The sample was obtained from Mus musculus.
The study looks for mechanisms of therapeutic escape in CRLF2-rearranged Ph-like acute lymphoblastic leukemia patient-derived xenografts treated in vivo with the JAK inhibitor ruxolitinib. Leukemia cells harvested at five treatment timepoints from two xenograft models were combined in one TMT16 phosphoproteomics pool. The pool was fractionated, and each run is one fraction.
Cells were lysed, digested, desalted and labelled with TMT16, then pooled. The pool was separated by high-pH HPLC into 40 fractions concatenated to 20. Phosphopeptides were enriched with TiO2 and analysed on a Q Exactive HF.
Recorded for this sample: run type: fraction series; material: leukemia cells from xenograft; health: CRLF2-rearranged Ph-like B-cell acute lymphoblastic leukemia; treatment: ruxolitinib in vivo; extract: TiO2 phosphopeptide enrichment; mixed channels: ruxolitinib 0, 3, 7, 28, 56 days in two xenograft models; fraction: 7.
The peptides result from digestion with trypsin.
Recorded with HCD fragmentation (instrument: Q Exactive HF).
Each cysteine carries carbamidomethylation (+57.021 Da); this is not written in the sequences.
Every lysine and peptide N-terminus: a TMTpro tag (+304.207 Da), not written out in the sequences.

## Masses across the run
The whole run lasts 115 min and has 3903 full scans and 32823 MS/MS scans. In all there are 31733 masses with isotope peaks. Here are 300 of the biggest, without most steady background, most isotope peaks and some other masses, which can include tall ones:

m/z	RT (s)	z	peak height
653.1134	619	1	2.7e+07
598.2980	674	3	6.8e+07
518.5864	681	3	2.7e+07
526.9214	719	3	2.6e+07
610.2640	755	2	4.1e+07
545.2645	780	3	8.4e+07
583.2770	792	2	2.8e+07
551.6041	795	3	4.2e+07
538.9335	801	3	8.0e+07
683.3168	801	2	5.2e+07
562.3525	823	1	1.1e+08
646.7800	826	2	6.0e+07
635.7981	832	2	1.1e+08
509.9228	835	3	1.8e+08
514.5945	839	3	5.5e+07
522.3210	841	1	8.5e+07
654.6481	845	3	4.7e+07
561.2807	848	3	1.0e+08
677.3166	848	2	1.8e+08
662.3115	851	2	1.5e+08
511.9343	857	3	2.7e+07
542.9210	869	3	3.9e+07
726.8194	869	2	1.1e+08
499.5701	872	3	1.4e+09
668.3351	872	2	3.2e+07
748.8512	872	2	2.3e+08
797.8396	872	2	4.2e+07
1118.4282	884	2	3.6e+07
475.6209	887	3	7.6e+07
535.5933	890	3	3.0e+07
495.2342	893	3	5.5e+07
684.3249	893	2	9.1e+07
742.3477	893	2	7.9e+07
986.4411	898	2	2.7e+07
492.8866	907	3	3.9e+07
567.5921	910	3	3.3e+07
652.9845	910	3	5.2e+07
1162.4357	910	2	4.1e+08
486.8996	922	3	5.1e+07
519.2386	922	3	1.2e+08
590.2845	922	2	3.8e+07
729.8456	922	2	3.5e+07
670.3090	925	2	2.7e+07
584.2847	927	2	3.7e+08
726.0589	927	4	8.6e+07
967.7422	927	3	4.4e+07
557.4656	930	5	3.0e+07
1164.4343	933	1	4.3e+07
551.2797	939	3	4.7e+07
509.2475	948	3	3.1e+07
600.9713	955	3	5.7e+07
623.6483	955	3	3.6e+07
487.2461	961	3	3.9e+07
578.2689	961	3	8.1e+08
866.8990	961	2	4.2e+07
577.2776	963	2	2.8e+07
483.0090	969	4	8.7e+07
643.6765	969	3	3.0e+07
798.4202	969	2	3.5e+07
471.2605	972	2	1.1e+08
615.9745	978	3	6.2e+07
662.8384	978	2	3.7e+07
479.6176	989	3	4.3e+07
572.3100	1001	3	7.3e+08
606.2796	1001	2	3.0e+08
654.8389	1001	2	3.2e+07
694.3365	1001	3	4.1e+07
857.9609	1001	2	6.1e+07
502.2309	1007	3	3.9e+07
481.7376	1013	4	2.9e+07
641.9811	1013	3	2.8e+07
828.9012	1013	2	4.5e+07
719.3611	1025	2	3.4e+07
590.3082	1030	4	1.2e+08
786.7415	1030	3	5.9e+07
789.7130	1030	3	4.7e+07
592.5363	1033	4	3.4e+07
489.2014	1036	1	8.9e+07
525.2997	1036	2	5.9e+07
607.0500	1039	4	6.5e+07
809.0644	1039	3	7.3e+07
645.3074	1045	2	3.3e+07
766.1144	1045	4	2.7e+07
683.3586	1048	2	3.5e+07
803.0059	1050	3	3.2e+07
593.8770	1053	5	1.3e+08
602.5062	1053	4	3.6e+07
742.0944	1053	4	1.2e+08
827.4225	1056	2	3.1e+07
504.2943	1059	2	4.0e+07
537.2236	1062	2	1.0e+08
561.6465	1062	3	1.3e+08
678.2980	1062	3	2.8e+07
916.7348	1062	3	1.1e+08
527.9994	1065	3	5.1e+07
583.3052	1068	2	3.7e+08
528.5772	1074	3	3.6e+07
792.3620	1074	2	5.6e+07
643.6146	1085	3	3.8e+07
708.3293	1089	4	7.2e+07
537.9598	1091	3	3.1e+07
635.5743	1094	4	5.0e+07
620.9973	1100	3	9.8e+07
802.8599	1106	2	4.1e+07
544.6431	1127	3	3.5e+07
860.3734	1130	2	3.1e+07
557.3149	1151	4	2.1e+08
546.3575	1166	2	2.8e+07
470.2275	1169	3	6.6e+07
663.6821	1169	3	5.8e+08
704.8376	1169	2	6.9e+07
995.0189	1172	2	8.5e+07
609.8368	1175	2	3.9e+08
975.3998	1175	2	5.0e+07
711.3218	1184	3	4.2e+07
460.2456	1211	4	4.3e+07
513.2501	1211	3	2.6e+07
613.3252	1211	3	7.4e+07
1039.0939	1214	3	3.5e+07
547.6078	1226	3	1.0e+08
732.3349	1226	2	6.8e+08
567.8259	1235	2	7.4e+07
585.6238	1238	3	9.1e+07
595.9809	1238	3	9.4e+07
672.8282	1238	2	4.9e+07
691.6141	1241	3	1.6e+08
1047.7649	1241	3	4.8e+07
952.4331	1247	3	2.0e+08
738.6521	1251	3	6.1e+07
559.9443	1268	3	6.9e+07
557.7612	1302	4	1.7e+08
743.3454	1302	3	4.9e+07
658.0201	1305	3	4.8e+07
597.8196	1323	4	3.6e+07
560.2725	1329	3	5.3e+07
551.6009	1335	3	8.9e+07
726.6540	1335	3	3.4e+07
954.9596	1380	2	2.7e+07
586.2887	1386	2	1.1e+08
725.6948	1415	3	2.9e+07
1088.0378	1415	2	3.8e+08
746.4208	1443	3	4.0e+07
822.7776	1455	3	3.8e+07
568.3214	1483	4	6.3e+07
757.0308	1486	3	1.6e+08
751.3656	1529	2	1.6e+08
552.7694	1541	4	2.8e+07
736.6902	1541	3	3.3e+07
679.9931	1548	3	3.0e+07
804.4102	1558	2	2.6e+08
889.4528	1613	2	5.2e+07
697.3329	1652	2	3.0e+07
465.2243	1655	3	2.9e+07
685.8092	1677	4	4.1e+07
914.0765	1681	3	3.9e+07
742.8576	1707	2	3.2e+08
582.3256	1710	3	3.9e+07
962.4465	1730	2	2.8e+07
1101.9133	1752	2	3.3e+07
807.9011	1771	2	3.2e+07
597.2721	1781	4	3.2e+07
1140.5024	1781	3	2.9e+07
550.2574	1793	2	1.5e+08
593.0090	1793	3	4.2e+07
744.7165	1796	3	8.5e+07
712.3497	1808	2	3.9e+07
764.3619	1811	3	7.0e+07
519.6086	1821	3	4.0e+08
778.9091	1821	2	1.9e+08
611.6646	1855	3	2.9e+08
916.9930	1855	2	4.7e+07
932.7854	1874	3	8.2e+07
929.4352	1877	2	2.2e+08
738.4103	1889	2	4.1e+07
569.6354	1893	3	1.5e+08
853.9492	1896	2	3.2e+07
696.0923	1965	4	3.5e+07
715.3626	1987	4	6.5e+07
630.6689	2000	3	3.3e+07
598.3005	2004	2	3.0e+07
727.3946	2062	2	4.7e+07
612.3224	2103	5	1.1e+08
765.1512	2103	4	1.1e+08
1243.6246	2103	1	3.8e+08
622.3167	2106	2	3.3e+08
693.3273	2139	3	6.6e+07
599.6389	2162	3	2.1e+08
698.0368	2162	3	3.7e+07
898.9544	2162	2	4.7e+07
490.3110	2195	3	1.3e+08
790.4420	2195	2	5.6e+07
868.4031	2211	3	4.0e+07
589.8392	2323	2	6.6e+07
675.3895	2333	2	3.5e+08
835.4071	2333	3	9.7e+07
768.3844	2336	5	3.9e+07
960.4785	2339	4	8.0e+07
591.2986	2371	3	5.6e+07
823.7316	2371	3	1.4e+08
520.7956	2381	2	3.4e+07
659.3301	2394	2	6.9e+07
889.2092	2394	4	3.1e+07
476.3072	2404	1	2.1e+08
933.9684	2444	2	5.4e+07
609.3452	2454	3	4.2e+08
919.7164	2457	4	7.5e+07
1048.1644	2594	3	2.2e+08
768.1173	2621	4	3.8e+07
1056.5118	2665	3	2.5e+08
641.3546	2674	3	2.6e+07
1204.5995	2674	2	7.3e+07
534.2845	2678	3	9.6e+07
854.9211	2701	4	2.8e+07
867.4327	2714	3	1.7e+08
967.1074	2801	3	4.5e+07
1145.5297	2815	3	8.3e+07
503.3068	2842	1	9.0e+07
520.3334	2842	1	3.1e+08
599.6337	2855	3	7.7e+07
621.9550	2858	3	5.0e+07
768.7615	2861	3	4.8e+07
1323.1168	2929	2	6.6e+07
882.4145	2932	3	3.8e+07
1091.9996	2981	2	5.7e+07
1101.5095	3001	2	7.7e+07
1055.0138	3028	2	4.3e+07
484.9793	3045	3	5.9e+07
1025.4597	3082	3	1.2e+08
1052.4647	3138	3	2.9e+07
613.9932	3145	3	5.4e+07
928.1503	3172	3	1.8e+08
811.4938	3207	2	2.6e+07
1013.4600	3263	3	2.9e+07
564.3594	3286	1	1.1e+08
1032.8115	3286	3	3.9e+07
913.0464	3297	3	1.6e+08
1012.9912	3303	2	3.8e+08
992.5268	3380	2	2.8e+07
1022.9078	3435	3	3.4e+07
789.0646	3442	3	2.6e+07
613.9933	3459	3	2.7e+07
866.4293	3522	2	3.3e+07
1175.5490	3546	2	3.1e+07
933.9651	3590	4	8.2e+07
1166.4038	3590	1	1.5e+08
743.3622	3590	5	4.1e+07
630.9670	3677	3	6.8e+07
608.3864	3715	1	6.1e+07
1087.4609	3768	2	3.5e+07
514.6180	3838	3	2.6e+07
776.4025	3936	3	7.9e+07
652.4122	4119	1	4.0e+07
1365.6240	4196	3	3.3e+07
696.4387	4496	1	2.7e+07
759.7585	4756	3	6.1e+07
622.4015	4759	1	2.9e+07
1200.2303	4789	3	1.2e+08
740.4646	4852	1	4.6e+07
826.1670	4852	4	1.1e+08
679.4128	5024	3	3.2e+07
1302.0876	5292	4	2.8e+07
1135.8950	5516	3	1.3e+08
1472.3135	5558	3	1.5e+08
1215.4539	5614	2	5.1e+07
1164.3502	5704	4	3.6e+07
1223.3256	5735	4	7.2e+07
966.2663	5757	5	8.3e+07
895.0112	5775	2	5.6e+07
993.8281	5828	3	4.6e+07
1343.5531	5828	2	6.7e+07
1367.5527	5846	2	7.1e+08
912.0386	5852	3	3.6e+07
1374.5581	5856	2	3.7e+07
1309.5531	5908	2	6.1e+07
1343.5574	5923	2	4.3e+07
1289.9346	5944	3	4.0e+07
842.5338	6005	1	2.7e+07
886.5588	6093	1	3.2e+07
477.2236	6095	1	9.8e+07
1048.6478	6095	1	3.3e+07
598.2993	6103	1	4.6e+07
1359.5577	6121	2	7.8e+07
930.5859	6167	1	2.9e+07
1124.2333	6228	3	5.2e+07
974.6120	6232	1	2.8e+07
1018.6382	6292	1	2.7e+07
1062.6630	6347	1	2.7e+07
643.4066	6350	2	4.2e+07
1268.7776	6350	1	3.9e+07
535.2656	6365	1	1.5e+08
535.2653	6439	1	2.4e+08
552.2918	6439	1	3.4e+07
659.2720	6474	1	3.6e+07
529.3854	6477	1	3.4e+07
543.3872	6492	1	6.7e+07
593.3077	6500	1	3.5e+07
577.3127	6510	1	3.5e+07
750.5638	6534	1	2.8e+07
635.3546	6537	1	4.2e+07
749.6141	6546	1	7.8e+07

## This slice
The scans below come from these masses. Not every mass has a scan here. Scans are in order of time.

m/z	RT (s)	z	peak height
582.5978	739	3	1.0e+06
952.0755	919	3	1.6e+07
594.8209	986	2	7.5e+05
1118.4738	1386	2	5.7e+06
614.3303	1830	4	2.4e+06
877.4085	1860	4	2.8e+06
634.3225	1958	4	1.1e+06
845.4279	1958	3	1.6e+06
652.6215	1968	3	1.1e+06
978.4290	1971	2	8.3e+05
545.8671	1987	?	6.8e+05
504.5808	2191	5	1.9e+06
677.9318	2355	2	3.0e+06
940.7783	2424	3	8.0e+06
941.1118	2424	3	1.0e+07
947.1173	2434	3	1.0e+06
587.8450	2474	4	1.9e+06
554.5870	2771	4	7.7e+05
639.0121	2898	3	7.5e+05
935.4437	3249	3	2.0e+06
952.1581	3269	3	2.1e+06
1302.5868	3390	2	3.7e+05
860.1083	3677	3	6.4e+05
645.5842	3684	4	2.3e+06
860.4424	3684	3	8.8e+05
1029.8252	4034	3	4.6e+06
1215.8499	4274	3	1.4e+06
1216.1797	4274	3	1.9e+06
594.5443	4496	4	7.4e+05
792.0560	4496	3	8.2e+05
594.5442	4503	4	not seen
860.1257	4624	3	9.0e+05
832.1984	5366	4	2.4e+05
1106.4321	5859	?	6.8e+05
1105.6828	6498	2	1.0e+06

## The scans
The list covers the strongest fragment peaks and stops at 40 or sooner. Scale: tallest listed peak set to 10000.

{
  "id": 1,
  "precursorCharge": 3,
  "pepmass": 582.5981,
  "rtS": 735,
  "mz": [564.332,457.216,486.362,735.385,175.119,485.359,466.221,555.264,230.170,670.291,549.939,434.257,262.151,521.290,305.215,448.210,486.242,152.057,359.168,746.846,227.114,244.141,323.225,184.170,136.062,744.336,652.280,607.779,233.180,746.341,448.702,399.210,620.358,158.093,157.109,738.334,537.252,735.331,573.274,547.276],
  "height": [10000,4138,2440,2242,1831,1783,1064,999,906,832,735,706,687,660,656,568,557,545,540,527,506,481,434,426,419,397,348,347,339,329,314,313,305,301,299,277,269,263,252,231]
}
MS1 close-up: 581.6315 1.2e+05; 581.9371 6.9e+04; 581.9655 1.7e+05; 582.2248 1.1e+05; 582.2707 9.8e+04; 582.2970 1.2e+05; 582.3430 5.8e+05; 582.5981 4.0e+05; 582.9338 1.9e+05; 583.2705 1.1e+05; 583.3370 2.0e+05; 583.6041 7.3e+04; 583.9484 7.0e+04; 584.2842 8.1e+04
Interpreted peaks:
175.119  y1
262.151  y2
399.210  y3
486.242  y4
434.257  b1
521.290  b2
620.358  b3
735.385  b4
547.276  b7^2
157.109  y1-18
158.093  y1-17
244.141  y2-18
555.264  y5-98
670.291  y6-98
457.216  y8-98^2
607.779  y11-98^2
549.939  precursor-98^3
359.168  internal DSR
305.215  whole tag
Best match: ESVDSRDS(+79.97)SHSR
Reliability: likely
Close rivals: ESVDS(+79.97)RDSSHSR (unlikely); ESVDSRDSS(+79.97)HSR (unlikely)
The site of the modification is ambiguous.

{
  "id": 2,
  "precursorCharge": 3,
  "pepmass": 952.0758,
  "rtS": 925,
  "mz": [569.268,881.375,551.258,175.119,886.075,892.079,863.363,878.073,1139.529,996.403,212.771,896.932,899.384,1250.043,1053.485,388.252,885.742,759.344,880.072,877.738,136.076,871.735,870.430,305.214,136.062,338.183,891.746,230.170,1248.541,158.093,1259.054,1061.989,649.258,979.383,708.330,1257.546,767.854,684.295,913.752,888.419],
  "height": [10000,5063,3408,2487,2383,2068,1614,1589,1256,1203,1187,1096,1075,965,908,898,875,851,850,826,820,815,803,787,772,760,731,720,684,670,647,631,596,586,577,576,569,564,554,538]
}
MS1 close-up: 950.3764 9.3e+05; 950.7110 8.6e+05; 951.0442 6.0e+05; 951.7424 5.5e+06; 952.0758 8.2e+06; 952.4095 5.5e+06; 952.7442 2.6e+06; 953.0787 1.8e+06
Interpreted peaks:
175.119  y1
158.093  y1-17
767.854  y13-98^2
305.214  whole tag
Best match: M(+15.99)S(+79.97)DMLSRWFEEASEVAQS(+79.97)NR at M+1
Reliability: unlikely
Close rivals: M(+15.99)S(+79.97)DMLSRWFEEAS(+79.97)EVAQSNR at M+1 (unlikely); M(+15.99)SDMLS(+79.97)RWFEEASEVAQS(+79.97)NR at M+1 (unlikely); M(+15.99)SDMLSRWFEEAS(+79.97)EVAQS(+79.97)NR at M+1 (unlikely)
The site of the modification is ambiguous.

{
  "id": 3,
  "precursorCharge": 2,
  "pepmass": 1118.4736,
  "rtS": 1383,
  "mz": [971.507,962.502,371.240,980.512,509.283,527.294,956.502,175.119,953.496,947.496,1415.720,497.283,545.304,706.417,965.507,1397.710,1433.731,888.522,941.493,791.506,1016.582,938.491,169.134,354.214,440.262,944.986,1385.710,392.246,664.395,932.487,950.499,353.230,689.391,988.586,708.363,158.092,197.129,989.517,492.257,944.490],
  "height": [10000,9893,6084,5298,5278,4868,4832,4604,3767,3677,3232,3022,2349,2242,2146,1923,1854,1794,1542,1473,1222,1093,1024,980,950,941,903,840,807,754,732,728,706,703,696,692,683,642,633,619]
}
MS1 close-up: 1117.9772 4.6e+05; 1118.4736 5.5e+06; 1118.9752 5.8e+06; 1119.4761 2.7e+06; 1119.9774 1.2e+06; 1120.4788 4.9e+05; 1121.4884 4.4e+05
Interpreted peaks:
175.119  y1
371.240  y3
392.246  b1
706.417  b4
158.092  y1-17
353.230  y3-18
354.214  y3-17
440.262  y4-98
527.294  y5-98
689.391  b4-17
888.522  b6-98
1016.582  b7-98
Best match: SSARLS(+79.97)QSS(+79.97)QDSS(+79.97)PVR
Reliability: unlikely
Close rivals: SSARLS(+79.97)QS(+79.97)SQDSS(+79.97)PVR (unlikely); SSARLS(+79.97)QSSQDS(+79.97)S(+79.97)PVR (unlikely); SSARLSQS(+79.97)S(+79.97)QDSS(+79.97)PVR (unlikely)
The site of the modification is ambiguous.

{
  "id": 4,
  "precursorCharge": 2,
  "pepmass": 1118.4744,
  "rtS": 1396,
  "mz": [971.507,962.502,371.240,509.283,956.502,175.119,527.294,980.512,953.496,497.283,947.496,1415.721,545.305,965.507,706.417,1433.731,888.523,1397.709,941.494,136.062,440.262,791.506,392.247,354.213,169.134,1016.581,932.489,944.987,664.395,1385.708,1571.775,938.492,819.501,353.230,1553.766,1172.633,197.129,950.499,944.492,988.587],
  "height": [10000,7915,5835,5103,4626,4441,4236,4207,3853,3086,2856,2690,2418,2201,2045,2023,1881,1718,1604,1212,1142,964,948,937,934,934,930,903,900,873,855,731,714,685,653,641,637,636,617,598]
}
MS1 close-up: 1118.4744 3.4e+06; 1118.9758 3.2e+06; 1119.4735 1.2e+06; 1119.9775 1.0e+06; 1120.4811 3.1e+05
Interpreted peaks:
175.119  y1
371.240  y3
392.247  b1
706.417  b4
819.501  b5
353.230  y3-18
354.213  y3-17
440.262  y4-98
527.294  y5-98
888.523  b6-98
1016.581  b7-98
791.506  a5
Best match: SSARLS(+79.97)QSS(+79.97)QDSS(+79.97)PVR
Reliability: unlikely
Close rivals: SSARLS(+79.97)QS(+79.97)SQDSS(+79.97)PVR (unlikely); SSARLS(+79.97)QSSQDS(+79.97)S(+79.97)PVR (unlikely); SSARLSQS(+79.97)S(+79.97)QDSS(+79.97)PVR (unlikely)
The site of the modification is ambiguous.

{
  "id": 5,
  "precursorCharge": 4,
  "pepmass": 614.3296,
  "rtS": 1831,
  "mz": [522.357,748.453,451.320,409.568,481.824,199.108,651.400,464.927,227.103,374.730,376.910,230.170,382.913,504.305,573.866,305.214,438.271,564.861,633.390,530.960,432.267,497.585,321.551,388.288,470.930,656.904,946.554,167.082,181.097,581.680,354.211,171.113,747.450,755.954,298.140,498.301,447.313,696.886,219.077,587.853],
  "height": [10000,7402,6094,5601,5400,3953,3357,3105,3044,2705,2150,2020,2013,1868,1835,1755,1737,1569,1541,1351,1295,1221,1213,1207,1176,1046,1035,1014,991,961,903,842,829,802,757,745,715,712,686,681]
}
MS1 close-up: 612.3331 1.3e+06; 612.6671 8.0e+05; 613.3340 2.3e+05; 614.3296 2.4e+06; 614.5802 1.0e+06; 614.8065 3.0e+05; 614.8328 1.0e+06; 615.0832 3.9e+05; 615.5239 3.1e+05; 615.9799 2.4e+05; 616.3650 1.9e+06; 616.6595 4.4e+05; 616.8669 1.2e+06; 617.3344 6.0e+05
Interpreted peaks:
451.320  y1
522.357  y2
651.400  y3
748.453  y4
374.730  y4^2
946.554  y6
447.313  b2^2
354.211  b3^3
633.390  y3-18
481.824  b3-98^2
573.866  b5-98^2
171.113  internal PT-28
181.097  internal PT-18
199.108  internal PT
227.103  internal PE
298.140  internal PEA
305.214  whole tag
Best match: KRS(+79.97)PSPS(+79.97)PTPEAK
Reliability: probable
Close rivals: KRSPS(+79.97)PS(+79.97)PTPEAK (unlikely); KRS(+79.97)PS(+79.97)PSPTPEAK (unlikely)
The site of the modification is ambiguous.

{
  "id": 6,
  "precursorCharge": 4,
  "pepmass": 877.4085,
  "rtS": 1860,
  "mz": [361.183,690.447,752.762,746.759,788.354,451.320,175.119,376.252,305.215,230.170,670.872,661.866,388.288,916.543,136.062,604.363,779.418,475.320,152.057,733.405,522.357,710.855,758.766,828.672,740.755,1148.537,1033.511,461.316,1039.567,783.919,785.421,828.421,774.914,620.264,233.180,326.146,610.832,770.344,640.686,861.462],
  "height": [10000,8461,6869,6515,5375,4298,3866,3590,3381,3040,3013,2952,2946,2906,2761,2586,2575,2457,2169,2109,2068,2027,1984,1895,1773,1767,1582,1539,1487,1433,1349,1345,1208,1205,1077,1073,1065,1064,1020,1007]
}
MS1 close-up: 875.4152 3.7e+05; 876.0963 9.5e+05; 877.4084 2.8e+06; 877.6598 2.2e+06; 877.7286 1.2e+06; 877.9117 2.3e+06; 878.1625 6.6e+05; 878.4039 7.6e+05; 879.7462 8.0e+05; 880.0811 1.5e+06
Interpreted peaks:
175.119  y1
361.183  y3
620.264  y6
788.354  y8
610.832  y9^2
376.252  b1
475.320  b2
604.363  b3
733.405  b4
861.462  b5
1033.511  b7
1148.537  b8
770.344  y8-18
305.215  whole tag
Best match: AVEEQGDDQDS(+79.97)EKS(+79.97)KPAGSDGER
Reliability: confident

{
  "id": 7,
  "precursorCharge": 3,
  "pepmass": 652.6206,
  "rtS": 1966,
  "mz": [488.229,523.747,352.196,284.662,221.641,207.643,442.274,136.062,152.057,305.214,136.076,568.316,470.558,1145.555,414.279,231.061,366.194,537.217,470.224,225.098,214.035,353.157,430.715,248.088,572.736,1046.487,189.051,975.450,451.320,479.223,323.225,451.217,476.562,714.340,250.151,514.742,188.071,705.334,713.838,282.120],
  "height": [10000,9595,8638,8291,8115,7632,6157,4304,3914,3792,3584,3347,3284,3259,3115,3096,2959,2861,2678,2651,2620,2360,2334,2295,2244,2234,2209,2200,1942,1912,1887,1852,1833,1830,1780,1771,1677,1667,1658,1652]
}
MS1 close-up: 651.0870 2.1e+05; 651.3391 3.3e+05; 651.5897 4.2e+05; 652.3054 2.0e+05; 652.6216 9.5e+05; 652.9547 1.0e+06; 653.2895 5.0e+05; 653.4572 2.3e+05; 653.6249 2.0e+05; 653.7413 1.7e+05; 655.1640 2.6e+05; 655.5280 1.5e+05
Interpreted peaks:
442.274  b1
221.641  b1^2
250.151  b2^2
231.061  y2-18
568.316  b3-98
284.662  b3-98^2
366.194  b4-98^2
430.715  b5-98^2
414.279  a1
282.120  internal HSG
353.157  internal HSGA
136.076  imm(Y)
305.214  whole tag
Best match: HGS(+79.97)YENAVHSGALDD
Reliability: probable

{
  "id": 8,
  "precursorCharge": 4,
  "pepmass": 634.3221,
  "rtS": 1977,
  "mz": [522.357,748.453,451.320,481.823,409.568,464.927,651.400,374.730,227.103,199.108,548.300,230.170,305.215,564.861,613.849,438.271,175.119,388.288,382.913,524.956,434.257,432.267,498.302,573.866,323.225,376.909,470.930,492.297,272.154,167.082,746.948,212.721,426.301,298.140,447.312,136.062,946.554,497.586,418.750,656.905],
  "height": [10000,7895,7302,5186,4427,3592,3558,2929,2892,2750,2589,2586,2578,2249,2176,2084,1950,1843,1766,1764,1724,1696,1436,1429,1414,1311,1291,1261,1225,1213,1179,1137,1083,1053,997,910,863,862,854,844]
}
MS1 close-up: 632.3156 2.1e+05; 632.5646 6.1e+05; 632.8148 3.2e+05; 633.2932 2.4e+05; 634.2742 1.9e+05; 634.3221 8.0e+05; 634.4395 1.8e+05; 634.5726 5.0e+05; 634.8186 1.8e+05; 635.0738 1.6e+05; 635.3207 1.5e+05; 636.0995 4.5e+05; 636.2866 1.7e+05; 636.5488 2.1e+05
Compared with scan 5, this peptide measures about 79.97 Da heavier. Shared peaks include that scan's b2^2, y1, y2, y3, y4, y4^2 and y6.
Interpreted peaks:
451.320  y1
522.357  y2
651.400  y3
748.453  y4
374.730  y4^2
946.554  y6
447.312  b2^2
481.823  b3-98^2
613.849  b5-98^2
199.108  internal PT
227.103  internal PE
298.140  internal PEA
305.215  whole tag
Best match: KRS(+79.97)PS(+79.97)PS(+79.97)PTPEAK
Reliability: probable

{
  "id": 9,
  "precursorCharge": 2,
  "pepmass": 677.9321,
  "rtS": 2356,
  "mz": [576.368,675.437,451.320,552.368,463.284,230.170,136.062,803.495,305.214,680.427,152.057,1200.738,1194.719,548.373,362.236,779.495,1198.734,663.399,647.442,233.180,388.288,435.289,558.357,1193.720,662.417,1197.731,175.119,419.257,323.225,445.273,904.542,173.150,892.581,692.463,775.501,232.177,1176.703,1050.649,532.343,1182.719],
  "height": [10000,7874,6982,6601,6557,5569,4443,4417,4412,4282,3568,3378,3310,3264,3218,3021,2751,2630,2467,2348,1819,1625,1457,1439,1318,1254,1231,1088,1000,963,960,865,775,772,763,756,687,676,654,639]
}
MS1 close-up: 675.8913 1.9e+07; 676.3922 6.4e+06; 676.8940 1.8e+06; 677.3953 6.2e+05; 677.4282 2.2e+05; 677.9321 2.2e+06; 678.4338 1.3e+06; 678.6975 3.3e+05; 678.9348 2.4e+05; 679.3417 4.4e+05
Interpreted peaks:
451.320  y1
552.368  y2
680.427  y3
779.495  y4
892.581  y5
362.236  b1
463.284  b2
576.368  b3
675.437  b4
803.495  b5
904.542  b6
662.417  y3-18
663.399  y3-17
445.273  b2-18
558.357  b3-18
435.289  a2
548.373  a3
647.442  a4
775.501  a5
305.214  whole tag
Best match: GTLVQTK
Reliability: confident

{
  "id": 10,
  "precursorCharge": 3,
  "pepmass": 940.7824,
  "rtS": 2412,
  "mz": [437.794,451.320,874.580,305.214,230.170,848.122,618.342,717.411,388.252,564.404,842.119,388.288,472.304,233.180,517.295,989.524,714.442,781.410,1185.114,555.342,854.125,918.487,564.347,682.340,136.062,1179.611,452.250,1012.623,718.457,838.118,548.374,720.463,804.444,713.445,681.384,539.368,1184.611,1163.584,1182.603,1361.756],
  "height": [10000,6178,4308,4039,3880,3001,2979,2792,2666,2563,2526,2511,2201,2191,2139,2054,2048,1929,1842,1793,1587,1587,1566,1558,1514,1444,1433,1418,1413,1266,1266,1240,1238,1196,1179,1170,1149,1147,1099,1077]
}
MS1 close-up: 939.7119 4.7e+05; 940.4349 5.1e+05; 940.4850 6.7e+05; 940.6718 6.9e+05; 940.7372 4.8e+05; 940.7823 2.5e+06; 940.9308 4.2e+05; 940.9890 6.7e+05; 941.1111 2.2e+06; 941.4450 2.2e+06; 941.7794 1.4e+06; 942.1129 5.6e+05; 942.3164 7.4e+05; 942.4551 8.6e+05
Interpreted peaks:
451.320  y1
564.404  y2
874.580  y5
437.794  y5^2
452.250  b1
682.340  b3
781.410  b4
472.304  y6-98^2
564.347  y8-98^2
517.295  b2-64
618.342  b3-64
717.411  b4-64
305.214  whole tag
Best match: M(+15.99)ETVS(+79.97)NASSSSNPSS(+79.97)PGRIK
Reliability: possible
Close rivals: M(+15.99)ETVSNAS(+79.97)SSSNPSS(+79.97)PGRIK (unlikely); M(+15.99)ETVSNASS(+79.97)SSNPSS(+79.97)PGRIK (unlikely); M(+15.99)ETVSNASSS(+79.97)SNPSS(+79.97)PGRIK (unlikely)
The site of the modification is ambiguous.

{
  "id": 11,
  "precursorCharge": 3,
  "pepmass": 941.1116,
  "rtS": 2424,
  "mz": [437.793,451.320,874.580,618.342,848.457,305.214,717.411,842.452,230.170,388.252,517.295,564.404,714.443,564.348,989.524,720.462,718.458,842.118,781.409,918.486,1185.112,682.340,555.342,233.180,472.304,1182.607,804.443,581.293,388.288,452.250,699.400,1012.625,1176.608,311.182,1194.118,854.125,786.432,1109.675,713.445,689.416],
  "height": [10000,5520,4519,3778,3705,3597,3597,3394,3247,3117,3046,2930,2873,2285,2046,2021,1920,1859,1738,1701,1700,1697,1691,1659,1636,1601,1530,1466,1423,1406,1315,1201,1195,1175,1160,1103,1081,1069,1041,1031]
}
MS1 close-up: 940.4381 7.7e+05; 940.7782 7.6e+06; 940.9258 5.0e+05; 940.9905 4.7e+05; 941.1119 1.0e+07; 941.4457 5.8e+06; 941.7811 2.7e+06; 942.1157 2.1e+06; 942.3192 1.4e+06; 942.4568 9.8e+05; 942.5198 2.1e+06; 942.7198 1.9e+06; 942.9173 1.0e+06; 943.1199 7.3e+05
Interpreted peaks:
451.320  y1
564.404  y2
874.580  y5
437.793  y5^2
452.250  b1
581.293  b2
682.340  b3
781.409  b4
472.304  y6-98^2
564.348  y8-98^2
517.295  b2-64
618.342  b3-64
717.411  b4-64
311.182  internal PGR
305.214  whole tag
Best match: M(+15.99)ETVS(+79.97)NASSSSNPSS(+79.97)PGRIK at M+1
Reliability: possible
Close rivals: M(+15.99)ETVSNAS(+79.97)SSSNPSS(+79.97)PGRIK at M+1 (unlikely); M(+15.99)ETVSNASS(+79.97)SSNPSS(+79.97)PGRIK at M+1 (unlikely); M(+15.99)ETVSNASSS(+79.97)SNPSS(+79.97)PGRIK at M+1 (unlikely)
The site of the modification is ambiguous.

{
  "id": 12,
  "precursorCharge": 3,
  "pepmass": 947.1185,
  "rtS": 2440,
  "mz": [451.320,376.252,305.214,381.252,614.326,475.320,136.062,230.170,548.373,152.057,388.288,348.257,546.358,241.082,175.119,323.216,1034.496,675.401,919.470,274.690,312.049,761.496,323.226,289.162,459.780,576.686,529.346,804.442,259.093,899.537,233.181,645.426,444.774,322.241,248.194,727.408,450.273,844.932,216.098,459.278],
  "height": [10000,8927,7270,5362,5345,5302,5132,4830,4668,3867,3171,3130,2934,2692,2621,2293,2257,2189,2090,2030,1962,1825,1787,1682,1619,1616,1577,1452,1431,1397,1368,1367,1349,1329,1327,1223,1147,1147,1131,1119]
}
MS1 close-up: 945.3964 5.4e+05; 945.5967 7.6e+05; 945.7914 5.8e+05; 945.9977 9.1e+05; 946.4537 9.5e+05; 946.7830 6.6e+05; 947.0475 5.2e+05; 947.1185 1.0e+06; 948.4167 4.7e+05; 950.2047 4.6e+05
Interpreted peaks:
175.119  y1
614.326  y6
546.358  b2
645.426  b3
305.214  whole tag
Best match: LQVPGGDS(+79.97)DEETKT(+79.97)PSASPR
Reliability: possible
Close rivals: LQVPGGDS(+79.97)DEET(+79.97)KTPSASPR (unlikely); LQVPGGDSDEET(+79.97)KT(+79.97)PSASPR (unlikely)
The site of the modification is ambiguous.

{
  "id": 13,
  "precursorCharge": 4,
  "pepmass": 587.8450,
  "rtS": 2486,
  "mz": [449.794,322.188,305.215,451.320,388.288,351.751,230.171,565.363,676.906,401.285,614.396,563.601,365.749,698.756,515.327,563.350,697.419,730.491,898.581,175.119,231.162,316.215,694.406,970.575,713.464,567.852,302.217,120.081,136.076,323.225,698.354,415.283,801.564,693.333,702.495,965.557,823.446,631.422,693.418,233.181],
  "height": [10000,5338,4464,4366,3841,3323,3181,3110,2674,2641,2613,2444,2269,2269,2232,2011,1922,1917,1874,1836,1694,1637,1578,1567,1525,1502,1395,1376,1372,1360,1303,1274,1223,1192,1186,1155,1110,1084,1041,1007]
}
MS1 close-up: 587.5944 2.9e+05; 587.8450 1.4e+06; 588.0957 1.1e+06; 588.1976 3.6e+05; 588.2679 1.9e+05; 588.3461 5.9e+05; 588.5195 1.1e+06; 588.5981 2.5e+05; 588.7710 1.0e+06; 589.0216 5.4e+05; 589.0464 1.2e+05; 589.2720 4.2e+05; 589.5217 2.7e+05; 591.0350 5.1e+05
Interpreted peaks:
451.320  y1
565.363  y2
694.406  y3
823.446  y4
676.906  y6^2
231.162  b1^2
631.422  b3
316.215  b3^2
730.491  b4
365.749  b4^2
415.283  b5^2
515.327  b2-17
614.396  b3-17
713.464  b4-17
898.581  b6-98
449.794  b6-98^2
702.495  a4
563.350  precursor-98^4
305.215  whole tag
563.601  precursor-98^4 isotope
Best match: RAVVVS(+79.97)PKEENK
Reliability: confident

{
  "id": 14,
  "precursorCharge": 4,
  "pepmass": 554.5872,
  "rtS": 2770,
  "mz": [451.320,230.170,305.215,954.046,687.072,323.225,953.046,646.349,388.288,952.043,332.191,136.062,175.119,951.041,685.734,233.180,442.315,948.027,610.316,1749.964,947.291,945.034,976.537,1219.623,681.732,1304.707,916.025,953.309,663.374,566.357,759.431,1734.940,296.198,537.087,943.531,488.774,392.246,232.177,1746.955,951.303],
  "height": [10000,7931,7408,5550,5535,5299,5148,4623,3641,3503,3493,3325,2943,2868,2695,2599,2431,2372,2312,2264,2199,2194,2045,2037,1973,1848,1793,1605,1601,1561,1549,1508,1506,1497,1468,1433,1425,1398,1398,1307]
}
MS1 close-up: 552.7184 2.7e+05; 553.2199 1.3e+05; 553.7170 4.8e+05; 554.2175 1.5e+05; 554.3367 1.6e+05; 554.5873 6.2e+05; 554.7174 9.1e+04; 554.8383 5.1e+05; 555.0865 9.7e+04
Interpreted peaks:
451.320  y1
442.315  y2^2
392.246  b1
663.374  b3
332.191  b3^2
976.537  b6
488.774  b6^2
1219.623  b8
610.316  b8^2
646.349  b3-17
759.431  b4-17
305.215  whole tag
Best match: SRDLAEENLKK
Reliability: confident

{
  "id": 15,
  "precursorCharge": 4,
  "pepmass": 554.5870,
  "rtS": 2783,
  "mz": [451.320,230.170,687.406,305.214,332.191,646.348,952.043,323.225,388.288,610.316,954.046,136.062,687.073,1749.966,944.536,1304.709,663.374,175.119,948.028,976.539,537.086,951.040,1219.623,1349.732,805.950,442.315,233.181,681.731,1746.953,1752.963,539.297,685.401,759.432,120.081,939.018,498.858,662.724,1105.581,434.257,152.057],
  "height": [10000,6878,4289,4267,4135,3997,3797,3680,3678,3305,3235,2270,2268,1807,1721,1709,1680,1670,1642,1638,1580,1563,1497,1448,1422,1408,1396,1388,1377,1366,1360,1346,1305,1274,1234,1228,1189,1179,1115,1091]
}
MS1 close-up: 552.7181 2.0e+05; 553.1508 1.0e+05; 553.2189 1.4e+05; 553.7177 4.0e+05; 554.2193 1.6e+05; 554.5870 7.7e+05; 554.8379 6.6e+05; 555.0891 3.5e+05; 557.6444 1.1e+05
The same precursor as scan 14 and at about the same time. Shared peaks include that scan's b3, b3^2, b6, b8, b8^2, y1 and y2^2.
Interpreted peaks:
451.320  y1
442.315  y2^2
498.858  y3^2
663.374  b3
332.191  b3^2
976.539  b6
1105.581  b7
1219.623  b8
610.316  b8^2
646.348  b3-17
759.432  b4-17
305.214  whole tag
Best match: SRDLAEENLKK
Reliability: confident

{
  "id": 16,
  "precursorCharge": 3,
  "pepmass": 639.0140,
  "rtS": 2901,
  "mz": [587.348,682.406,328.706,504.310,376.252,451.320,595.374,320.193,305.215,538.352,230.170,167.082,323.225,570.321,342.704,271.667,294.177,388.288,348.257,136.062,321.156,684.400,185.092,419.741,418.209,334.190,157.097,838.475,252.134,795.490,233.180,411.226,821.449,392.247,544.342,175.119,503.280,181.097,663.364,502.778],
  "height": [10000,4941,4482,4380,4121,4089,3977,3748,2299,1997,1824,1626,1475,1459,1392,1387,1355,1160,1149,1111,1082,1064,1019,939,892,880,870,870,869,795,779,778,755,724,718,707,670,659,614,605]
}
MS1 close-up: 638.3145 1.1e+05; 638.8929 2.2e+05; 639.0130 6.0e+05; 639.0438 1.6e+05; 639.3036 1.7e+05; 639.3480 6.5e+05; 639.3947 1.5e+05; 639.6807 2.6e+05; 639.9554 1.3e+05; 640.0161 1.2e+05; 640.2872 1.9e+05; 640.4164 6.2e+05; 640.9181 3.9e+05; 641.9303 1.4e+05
Interpreted peaks:
175.119  y1
587.348  b3
684.400  b4
838.475  b6
570.321  b3-17
821.449  b6-17
252.134  internal PPG
305.215  whole tag
Best match: GPQPPGTPPGPARPER
Reliability: possible

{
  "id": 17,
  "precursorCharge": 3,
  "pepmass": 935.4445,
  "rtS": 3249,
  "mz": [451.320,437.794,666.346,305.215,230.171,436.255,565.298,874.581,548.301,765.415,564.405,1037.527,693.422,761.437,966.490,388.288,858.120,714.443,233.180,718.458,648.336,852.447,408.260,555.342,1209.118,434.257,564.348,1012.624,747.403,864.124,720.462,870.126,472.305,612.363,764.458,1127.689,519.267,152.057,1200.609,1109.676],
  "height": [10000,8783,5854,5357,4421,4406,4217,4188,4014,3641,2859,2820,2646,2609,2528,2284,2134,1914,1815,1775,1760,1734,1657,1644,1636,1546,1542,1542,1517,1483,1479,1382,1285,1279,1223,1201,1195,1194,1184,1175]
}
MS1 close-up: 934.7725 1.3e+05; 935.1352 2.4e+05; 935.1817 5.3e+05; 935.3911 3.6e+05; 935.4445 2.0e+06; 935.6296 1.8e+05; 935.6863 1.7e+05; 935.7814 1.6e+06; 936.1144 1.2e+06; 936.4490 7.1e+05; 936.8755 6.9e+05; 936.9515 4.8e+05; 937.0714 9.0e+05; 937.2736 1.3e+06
Interpreted peaks:
451.320  y1
564.405  y2
874.581  y5
437.794  y5^2
436.255  b1
565.298  b2
666.346  b3
765.415  b4
852.447  b5
966.490  b6
1037.527  b7
472.305  y6-98^2
1127.689  y8-98
564.348  y8-98^2
648.336  b3-18
747.403  b4-18
408.260  a1
305.215  whole tag
Best match: METVSNASS(+79.97)SSNPSS(+79.97)PGRIK
Reliability: unlikely
Close rivals: METVSNASSS(+79.97)SNPSS(+79.97)PGRIK (unlikely); METVSNASSSS(+79.97)NPSS(+79.97)PGRIK (unlikely); METVSNAS(+79.97)SSSNPSS(+79.97)PGRIK (unlikely)
The site of the modification is ambiguous.

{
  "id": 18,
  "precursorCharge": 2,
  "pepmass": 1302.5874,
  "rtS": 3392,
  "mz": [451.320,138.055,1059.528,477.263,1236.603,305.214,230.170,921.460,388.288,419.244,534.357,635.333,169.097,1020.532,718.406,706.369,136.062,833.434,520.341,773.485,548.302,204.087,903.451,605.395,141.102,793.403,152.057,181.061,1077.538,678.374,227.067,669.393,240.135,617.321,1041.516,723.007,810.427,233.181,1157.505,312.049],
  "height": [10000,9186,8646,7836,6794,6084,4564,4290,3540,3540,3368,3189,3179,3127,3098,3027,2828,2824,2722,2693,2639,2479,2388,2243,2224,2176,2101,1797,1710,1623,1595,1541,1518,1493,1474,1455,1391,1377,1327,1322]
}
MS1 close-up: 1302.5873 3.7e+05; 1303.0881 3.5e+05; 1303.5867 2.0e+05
Interpreted peaks:
451.320  y1
477.263  b2
548.302  b3
635.333  b4
706.369  b5
793.403  b6
921.460  b7
1020.532  b8
1236.603  b10
520.341  y2-98
1157.505  y7-98
617.321  b4-18
903.451  b7-18
678.374  a5
305.214  whole tag
Best match: GDASASQVTDIPEDS(+79.97)ES(+79.97)K
Reliability: probable
Close rivals: GDASASQVT(+79.97)DIPEDSES(+79.97)K (unlikely)
The site of the modification is ambiguous.

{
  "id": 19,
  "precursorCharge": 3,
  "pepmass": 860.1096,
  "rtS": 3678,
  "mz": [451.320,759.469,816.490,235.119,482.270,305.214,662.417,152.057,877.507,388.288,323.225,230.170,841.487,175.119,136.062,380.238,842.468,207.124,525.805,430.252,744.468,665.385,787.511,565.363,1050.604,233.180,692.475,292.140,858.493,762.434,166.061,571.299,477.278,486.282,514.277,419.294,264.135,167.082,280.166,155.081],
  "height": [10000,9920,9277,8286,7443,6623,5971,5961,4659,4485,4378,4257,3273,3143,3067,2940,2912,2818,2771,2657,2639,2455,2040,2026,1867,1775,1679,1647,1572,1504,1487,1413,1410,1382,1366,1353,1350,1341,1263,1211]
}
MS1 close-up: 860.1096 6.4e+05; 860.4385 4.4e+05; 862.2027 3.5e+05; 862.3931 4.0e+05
Interpreted peaks:
451.320  y1
565.363  y2
662.417  y3
759.469  y4
380.238  y4^2
816.490  y5
477.278  y6^2
1050.604  y7
525.805  y7^2
665.385  y10-98^2
762.434  y12-98^2
744.468  b4-98
430.252  b5-98^2
155.081  internal GP
207.124  internal PH-28
235.119  internal PH
292.140  internal PHG
305.214  whole tag
Best match: RTLS(+79.97)DPPS(+79.97)PLPHGPPNK
Reliability: probable
Close rivals: RT(+79.97)LSDPPS(+79.97)PLPHGPPNK (unlikely)
The site of the modification is ambiguous.

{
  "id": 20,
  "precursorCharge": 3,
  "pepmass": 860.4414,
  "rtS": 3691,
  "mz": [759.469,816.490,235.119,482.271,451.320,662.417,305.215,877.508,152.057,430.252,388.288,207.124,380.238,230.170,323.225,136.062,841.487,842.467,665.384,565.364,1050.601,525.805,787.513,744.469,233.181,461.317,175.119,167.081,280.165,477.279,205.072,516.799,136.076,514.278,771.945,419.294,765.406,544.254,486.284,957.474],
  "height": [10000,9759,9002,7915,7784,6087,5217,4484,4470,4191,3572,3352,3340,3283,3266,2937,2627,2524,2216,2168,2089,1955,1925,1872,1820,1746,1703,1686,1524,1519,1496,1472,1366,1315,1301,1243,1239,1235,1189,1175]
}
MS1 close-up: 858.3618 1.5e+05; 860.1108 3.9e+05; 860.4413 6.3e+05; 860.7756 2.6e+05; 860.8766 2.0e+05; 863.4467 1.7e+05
Interpreted peaks:
451.320  y1
565.364  y2
662.417  y3
759.469  y4
380.238  y4^2
816.490  y5
477.279  y6^2
1050.601  y7
525.805  y7^2
461.317  b1
957.474  b5
665.384  y10-98^2
744.469  b4-98
430.252  b5-98^2
207.124  internal PH-28
235.119  internal PH
305.215  whole tag
Best match: RTLS(+79.97)DPPS(+79.97)PLPHGPPNK at M+1
Reliability: likely
Close rivals: RT(+79.97)LSDPPS(+79.97)PLPHGPPNK at M+1 (unlikely)
The site of the modification is ambiguous.

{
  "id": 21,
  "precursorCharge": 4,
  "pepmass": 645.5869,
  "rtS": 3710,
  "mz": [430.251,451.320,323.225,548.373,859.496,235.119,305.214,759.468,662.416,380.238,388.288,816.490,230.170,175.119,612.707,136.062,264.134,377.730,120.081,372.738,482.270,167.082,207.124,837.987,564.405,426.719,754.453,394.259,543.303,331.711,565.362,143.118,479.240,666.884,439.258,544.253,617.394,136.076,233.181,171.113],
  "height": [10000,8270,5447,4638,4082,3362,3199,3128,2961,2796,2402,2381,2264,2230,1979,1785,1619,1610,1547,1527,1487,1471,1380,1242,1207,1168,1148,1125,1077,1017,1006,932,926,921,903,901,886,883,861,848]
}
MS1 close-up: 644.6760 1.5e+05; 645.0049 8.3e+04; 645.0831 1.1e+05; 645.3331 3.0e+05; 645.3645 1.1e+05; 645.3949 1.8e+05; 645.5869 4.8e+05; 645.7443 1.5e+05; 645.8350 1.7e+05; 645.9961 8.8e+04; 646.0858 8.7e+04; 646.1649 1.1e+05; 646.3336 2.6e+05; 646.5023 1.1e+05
Interpreted peaks:
451.320  y1
565.362  y2
662.416  y3
331.711  y3^2
759.468  y4
380.238  y4^2
816.490  y5
479.240  b5^2
372.738  b4-98^2
859.496  b5-98
430.251  b5-98^2
207.124  internal PH-28
235.119  internal PH
305.214  whole tag
Best match: RTLS(+79.97)DPPS(+79.97)PLPHGPPNK at M+1
Reliability: likely
Close rivals: RT(+79.97)LSDPPS(+79.97)PLPHGPPNK at M+1 (unlikely)
The site of the modification is ambiguous.

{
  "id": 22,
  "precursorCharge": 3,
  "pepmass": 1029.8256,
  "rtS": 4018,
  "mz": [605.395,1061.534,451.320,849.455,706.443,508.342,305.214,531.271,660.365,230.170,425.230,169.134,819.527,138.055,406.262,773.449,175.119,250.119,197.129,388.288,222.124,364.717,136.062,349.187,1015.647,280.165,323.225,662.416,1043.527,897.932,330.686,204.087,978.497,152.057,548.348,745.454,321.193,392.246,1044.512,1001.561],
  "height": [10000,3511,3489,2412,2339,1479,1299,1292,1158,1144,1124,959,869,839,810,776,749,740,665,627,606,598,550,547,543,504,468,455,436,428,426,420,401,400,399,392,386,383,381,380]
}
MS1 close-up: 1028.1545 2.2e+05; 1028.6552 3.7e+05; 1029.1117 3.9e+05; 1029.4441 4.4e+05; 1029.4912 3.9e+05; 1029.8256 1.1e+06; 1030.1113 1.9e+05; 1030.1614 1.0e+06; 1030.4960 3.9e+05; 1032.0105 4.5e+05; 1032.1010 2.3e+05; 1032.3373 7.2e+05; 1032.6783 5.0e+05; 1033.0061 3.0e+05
Interpreted peaks:
451.320  y1
508.342  y2
605.395  y3
706.443  y4
819.527  y5
1015.647  y7
392.246  b1
548.348  b2
849.455  b4
425.230  b4^2
978.497  b5
1061.534  b6-98
531.271  b6-98^2
169.134  internal PV-28
197.129  internal PV
305.214  whole tag
Best match: SRWDET(+79.97)PASQM(+15.99)GGST(+79.97)PVLTPGK at M+1
Reliability: possible
Close rivals: SRWDET(+79.97)PASQM(+15.99)GGS(+79.97)TPVLTPGK at M+1 (unlikely); SRWDET(+79.97)PAS(+79.97)QM(+15.99)GGSTPVLTPGK at M+1 (unlikely)
The site of the modification is ambiguous.

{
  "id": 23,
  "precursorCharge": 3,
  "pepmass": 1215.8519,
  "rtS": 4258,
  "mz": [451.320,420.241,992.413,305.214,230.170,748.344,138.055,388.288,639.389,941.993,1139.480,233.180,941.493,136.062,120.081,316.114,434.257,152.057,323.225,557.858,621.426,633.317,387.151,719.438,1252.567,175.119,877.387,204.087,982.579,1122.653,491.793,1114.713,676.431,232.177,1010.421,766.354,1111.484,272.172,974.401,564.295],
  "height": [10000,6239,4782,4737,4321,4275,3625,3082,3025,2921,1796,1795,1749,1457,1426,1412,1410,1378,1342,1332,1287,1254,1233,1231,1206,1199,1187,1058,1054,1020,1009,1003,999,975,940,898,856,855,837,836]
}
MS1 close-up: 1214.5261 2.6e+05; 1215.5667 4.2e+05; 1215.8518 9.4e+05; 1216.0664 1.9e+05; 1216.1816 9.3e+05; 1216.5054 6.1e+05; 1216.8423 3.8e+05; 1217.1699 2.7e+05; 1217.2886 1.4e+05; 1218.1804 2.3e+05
Interpreted peaks:
451.320  y1
1114.713  y5
557.858  y5^2
639.389  y6^2
420.241  b1
564.295  b3
633.317  b4-98
748.344  b5-98
877.387  b6-98
992.413  b7-98
1139.480  b8-98
1252.567  b9-98
120.081  imm(F)
305.214  whole tag
Best match: DSGS(+79.97)DEDFLM(+15.99)EDDDDS(+79.97)DYGSSKK
Reliability: probable

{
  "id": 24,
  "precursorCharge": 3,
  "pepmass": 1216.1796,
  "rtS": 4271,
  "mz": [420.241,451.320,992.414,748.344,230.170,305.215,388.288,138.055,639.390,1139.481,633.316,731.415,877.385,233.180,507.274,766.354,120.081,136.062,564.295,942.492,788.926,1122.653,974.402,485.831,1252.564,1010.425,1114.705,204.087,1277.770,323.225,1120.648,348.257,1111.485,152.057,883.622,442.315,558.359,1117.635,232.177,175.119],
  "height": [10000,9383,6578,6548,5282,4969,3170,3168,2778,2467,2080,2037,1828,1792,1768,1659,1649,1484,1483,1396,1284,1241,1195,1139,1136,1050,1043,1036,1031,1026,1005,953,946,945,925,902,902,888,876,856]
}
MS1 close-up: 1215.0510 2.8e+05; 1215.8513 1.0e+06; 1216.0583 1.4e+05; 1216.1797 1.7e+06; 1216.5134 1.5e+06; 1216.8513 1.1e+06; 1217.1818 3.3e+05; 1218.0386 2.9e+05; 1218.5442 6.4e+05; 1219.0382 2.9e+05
Interpreted peaks:
451.320  y1
883.622  y2
442.315  y2^2
485.831  y3^2
1114.705  y5
1277.770  y6
639.390  y6^2
420.241  b1
507.274  b2
564.295  b3
731.415  y8-98^2
788.926  y9-98^2
633.316  b4-98
748.344  b5-98
877.385  b6-98
992.414  b7-98
1139.481  b8-98
1252.564  b9-98
120.081  imm(F)
305.215  whole tag
Best match: DSGS(+79.97)DEDFLM(+15.99)EDDDDS(+79.97)DYGSSKK at M+1
Reliability: confident

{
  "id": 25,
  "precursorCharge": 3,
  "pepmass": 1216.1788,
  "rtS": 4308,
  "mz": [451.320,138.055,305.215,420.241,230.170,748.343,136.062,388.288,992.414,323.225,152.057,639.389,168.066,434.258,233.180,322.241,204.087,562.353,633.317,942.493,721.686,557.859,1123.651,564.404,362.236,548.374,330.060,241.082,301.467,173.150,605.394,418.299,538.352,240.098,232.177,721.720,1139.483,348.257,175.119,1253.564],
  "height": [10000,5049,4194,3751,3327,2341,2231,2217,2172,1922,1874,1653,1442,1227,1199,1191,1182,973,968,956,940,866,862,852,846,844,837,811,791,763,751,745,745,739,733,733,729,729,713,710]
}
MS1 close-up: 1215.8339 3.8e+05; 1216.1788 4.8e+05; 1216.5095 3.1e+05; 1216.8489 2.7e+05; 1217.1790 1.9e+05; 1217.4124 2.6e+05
Interpreted peaks:
451.320  y1
557.859  y5^2
639.389  y6^2
420.241  b1
633.317  b4-98
748.343  b5-98
992.414  b7-98
1139.483  b8-98
305.215  whole tag
Best match: DSGS(+79.97)DEDFLM(+15.99)EDDDDS(+79.97)DYGSSKK at M+1
Reliability: possible
Close rivals: DS(+79.97)GSDEDFLM(+15.99)EDDDDS(+79.97)DYGSSKK at M+1 (unlikely)
The site of the modification is ambiguous.

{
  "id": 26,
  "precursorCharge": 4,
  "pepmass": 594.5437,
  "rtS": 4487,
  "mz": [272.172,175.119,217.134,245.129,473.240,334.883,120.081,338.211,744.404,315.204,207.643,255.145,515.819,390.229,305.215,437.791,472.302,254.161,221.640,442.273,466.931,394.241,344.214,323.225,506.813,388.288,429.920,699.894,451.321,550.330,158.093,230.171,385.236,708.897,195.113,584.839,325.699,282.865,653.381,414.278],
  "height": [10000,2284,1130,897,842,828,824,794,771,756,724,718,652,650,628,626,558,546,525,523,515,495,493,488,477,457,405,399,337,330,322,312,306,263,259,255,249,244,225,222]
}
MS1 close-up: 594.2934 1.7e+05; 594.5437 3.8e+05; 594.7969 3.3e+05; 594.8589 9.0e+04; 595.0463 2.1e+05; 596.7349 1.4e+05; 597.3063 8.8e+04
Interpreted peaks:
175.119  y1
272.172  y2
744.404  y6
442.273  b1
221.640  b1^2
437.791  b2^2
158.093  y1-17
254.161  y2-18
255.145  y2-17
472.302  b3-98^2
515.819  b4-98^2
414.278  a1
217.134  internal PF-28
245.129  internal PF
473.240  internal PFID
120.081  imm(F)
305.215  whole tag
Best match: HKS(+79.97)SSSFT(+79.97)PFIDPR at M+1
Reliability: unlikely
Close rivals: HKS(+79.97)SSS(+79.97)FTPFIDPR at M+1 (unlikely); HKSS(+79.97)SSFT(+79.97)PFIDPR at M+1 (unlikely); HKS(+79.97)SS(+79.97)SFTPFIDPR at M+1 (unlikely)
The site of the modification is ambiguous.

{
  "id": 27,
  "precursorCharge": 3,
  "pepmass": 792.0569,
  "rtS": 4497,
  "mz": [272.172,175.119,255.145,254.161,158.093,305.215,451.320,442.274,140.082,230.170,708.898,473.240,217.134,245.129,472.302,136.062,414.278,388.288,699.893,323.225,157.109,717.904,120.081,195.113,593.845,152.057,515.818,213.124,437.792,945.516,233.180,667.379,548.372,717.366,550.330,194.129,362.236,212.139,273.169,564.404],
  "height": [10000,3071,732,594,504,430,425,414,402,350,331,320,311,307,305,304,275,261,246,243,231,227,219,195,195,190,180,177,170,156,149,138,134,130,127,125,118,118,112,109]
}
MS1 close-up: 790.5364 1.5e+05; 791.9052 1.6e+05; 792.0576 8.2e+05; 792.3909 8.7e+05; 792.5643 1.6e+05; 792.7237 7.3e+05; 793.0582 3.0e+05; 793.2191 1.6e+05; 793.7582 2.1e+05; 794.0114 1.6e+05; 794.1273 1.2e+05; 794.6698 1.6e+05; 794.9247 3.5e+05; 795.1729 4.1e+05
Interpreted peaks:
175.119  y1
272.172  y2
442.274  b1
437.792  b2^2
157.109  y1-18
158.093  y1-17
254.161  y2-18
255.145  y2-17
472.302  b3-98^2
515.818  b4-98^2
414.278  a1
217.134  internal PF-28
245.129  internal PF
473.240  internal PFID
120.081  imm(F)
305.215  whole tag
Best match: HKS(+79.97)SSSFT(+79.97)PFIDPR
Reliability: possible
Close rivals: HKS(+79.97)SSS(+79.97)FTPFIDPR (unlikely); HKS(+79.97)SS(+79.97)SFTPFIDPR (unlikely); HKSS(+79.97)SSFT(+79.97)PFIDPR (unlikely)
The site of the modification is ambiguous.

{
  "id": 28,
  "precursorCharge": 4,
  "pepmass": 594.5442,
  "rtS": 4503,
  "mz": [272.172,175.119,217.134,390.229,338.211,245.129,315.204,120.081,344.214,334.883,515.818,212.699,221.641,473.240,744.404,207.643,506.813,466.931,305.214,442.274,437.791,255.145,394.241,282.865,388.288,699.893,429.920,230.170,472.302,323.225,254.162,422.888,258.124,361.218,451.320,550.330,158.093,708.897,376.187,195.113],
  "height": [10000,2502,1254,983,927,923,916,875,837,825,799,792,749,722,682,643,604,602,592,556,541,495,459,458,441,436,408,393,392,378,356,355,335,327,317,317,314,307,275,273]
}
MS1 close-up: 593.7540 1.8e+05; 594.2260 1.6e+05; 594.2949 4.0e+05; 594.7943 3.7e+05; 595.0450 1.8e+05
Interpreted peaks:
175.119  y1
272.172  y2
744.404  y6
442.274  b1
221.641  b1^2
437.791  b2^2
158.093  y1-17
254.162  y2-18
255.145  y2-17
472.302  b3-98^2
515.818  b4-98^2
217.134  internal PF-28
245.129  internal PF
376.187  internal FID
473.240  internal PFID
120.081  imm(F)
305.214  whole tag
Best match: HKS(+79.97)SSSFT(+79.97)PFIDPR at M+1
Reliability: possible
Close rivals: HKSS(+79.97)SSFT(+79.97)PFIDPR at M+1 (unlikely); HKS(+79.97)SSS(+79.97)FTPFIDPR at M+1 (unlikely); HKS(+79.97)SS(+79.97)SFTPFIDPR at M+1 (unlikely)
The site of the modification is ambiguous.

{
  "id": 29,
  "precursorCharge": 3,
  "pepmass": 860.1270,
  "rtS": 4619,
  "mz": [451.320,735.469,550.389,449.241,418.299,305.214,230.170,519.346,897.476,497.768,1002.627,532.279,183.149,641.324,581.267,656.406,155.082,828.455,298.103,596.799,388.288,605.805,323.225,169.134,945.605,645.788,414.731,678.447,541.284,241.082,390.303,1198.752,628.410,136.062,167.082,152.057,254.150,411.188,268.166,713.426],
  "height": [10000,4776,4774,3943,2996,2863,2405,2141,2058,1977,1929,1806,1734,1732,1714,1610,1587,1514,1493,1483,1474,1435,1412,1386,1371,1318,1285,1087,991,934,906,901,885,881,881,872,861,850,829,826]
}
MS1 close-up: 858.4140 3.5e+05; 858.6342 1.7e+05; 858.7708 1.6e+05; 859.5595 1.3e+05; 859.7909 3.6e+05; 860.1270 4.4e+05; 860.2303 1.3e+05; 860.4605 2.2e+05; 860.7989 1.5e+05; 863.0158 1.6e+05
Interpreted peaks:
451.320  y1
550.389  y2
678.447  y3
735.469  y4
945.605  y6
1002.627  y7
1198.752  y9
418.299  b1
519.346  b2
656.406  b3
713.426  b4
828.455  b5
414.731  b5^2
897.476  b6-98
449.241  b6-98^2
497.768  b7-98^2
541.284  b8-98^2
581.267  b8-18^2
605.805  b9-98^2
645.788  b9-18^2
641.324  b10-98^2
390.303  a1
628.410  a3
155.082  internal GP
254.150  internal PVG
268.166  internal APV
305.214  whole tag
Best match: LTHGDS(+79.97)PSEAPVGPLGQVK at M+1
Reliability: confident

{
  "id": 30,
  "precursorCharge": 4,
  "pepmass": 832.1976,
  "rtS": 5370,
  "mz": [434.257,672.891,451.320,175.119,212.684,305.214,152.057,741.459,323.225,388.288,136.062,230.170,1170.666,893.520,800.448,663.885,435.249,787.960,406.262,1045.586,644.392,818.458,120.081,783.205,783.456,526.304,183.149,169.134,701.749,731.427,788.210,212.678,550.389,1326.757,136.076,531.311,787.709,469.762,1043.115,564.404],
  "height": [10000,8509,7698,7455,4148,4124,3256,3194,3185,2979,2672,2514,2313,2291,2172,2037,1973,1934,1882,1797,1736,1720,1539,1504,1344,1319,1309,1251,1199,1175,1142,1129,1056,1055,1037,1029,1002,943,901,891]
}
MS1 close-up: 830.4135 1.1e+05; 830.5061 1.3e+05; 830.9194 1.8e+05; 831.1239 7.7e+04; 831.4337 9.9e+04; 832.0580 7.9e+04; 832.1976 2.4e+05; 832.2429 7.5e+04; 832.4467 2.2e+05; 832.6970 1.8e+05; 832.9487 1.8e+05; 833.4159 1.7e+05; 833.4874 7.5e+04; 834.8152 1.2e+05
Interpreted peaks:
175.119  y1
435.249  y7^2
434.257  b1
531.311  b2
644.392  b3
731.427  b4
818.458  b5
1045.586  b7
469.762  y8-98^2
526.304  y9-98^2
672.891  y12-98^2
800.448  b5-18
893.520  b11-98^2
406.262  a1
305.214  whole tag
Best match: EPLSSINPQKT(+79.97)PPVLS(+79.97)PVRVQDR
Reliability: confident

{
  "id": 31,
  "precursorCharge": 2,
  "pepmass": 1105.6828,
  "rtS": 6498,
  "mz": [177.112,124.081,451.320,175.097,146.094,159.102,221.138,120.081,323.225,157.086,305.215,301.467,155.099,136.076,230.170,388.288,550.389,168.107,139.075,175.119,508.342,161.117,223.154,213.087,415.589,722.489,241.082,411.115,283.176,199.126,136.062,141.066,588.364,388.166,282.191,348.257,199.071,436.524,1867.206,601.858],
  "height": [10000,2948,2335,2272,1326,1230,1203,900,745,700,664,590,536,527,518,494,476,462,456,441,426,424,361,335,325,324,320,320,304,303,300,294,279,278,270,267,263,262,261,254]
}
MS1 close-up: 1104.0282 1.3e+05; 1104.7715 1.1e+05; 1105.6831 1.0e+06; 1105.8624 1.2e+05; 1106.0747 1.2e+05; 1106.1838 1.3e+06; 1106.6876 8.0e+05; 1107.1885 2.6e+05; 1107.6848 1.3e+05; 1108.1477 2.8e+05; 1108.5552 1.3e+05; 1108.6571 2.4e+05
Interpreted peaks: no ion series assigned
Best match: no confident match

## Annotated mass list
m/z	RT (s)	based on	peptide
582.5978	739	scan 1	ESVDSRDS(+79.97)SHSR (site uncertain)
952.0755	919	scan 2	M(+15.99)S(+79.97)DMLSRWFEEASEVAQS(+79.97)NR at M+1 (only a guess)
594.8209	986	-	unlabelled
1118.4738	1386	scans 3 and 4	SSARLS(+79.97)QSS(+79.97)QDSS(+79.97)PVR (site uncertain)
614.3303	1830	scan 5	KRS(+79.97)PSPS(+79.97)PTPEAK (site uncertain)
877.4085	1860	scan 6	AVEEQGDDQDS(+79.97)EKS(+79.97)KPAGSDGER
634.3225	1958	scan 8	KRS(+79.97)PS(+79.97)PS(+79.97)PTPEAK
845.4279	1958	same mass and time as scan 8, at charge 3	KRS(+79.97)PS(+79.97)PS(+79.97)PTPEAK
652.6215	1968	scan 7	HGS(+79.97)YENAVHSGALDD
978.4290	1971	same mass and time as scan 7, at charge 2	HGS(+79.97)YENAVHSGALDD
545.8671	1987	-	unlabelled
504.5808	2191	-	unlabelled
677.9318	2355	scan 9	GTLVQTK
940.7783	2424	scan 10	M(+15.99)ETVS(+79.97)NASSSSNPSS(+79.97)PGRIK (only a guess)
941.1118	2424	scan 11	M(+15.99)ETVS(+79.97)NASSSSNPSS(+79.97)PGRIK at M+1 (only a guess)
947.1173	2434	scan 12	LQVPGGDS(+79.97)DEETKT(+79.97)PSASPR (only a guess)
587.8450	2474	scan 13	RAVVVS(+79.97)PKEENK
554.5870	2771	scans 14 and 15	SRDLAEENLKK
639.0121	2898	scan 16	GPQPPGTPPGPARPER (uncertain)
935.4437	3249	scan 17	METVSNASS(+79.97)SSNPSS(+79.97)PGRIK (site uncertain)
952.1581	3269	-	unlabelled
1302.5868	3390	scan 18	GDASASQVTDIPEDS(+79.97)ES(+79.97)K (site uncertain)
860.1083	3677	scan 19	RTLS(+79.97)DPPS(+79.97)PLPHGPPNK (site uncertain)
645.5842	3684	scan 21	RTLS(+79.97)DPPS(+79.97)PLPHGPPNK at M+1 (site uncertain)
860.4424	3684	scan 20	RTLS(+79.97)DPPS(+79.97)PLPHGPPNK at M+1 (site uncertain)
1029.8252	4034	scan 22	SRWDET(+79.97)PASQM(+15.99)GGST(+79.97)PVLTPGK at M+1 (site uncertain)
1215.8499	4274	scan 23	DSGS(+79.97)DEDFLM(+15.99)EDDDDS(+79.97)DYGSSKK
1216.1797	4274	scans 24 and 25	DSGS(+79.97)DEDFLM(+15.99)EDDDDS(+79.97)DYGSSKK at M+1
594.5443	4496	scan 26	HKS(+79.97)SSSFT(+79.97)PFIDPR at M+1 (only a guess)
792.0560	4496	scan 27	HKS(+79.97)SSSFT(+79.97)PFIDPR (site uncertain)
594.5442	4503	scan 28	HKS(+79.97)SSSFT(+79.97)PFIDPR at M+1 (only a guess)
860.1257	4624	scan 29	LTHGDS(+79.97)PSEAPVGPLGQVK at M+1
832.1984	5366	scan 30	EPLSSINPQKT(+79.97)PPVLS(+79.97)PVRVQDR
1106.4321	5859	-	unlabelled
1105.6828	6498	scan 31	unlabelled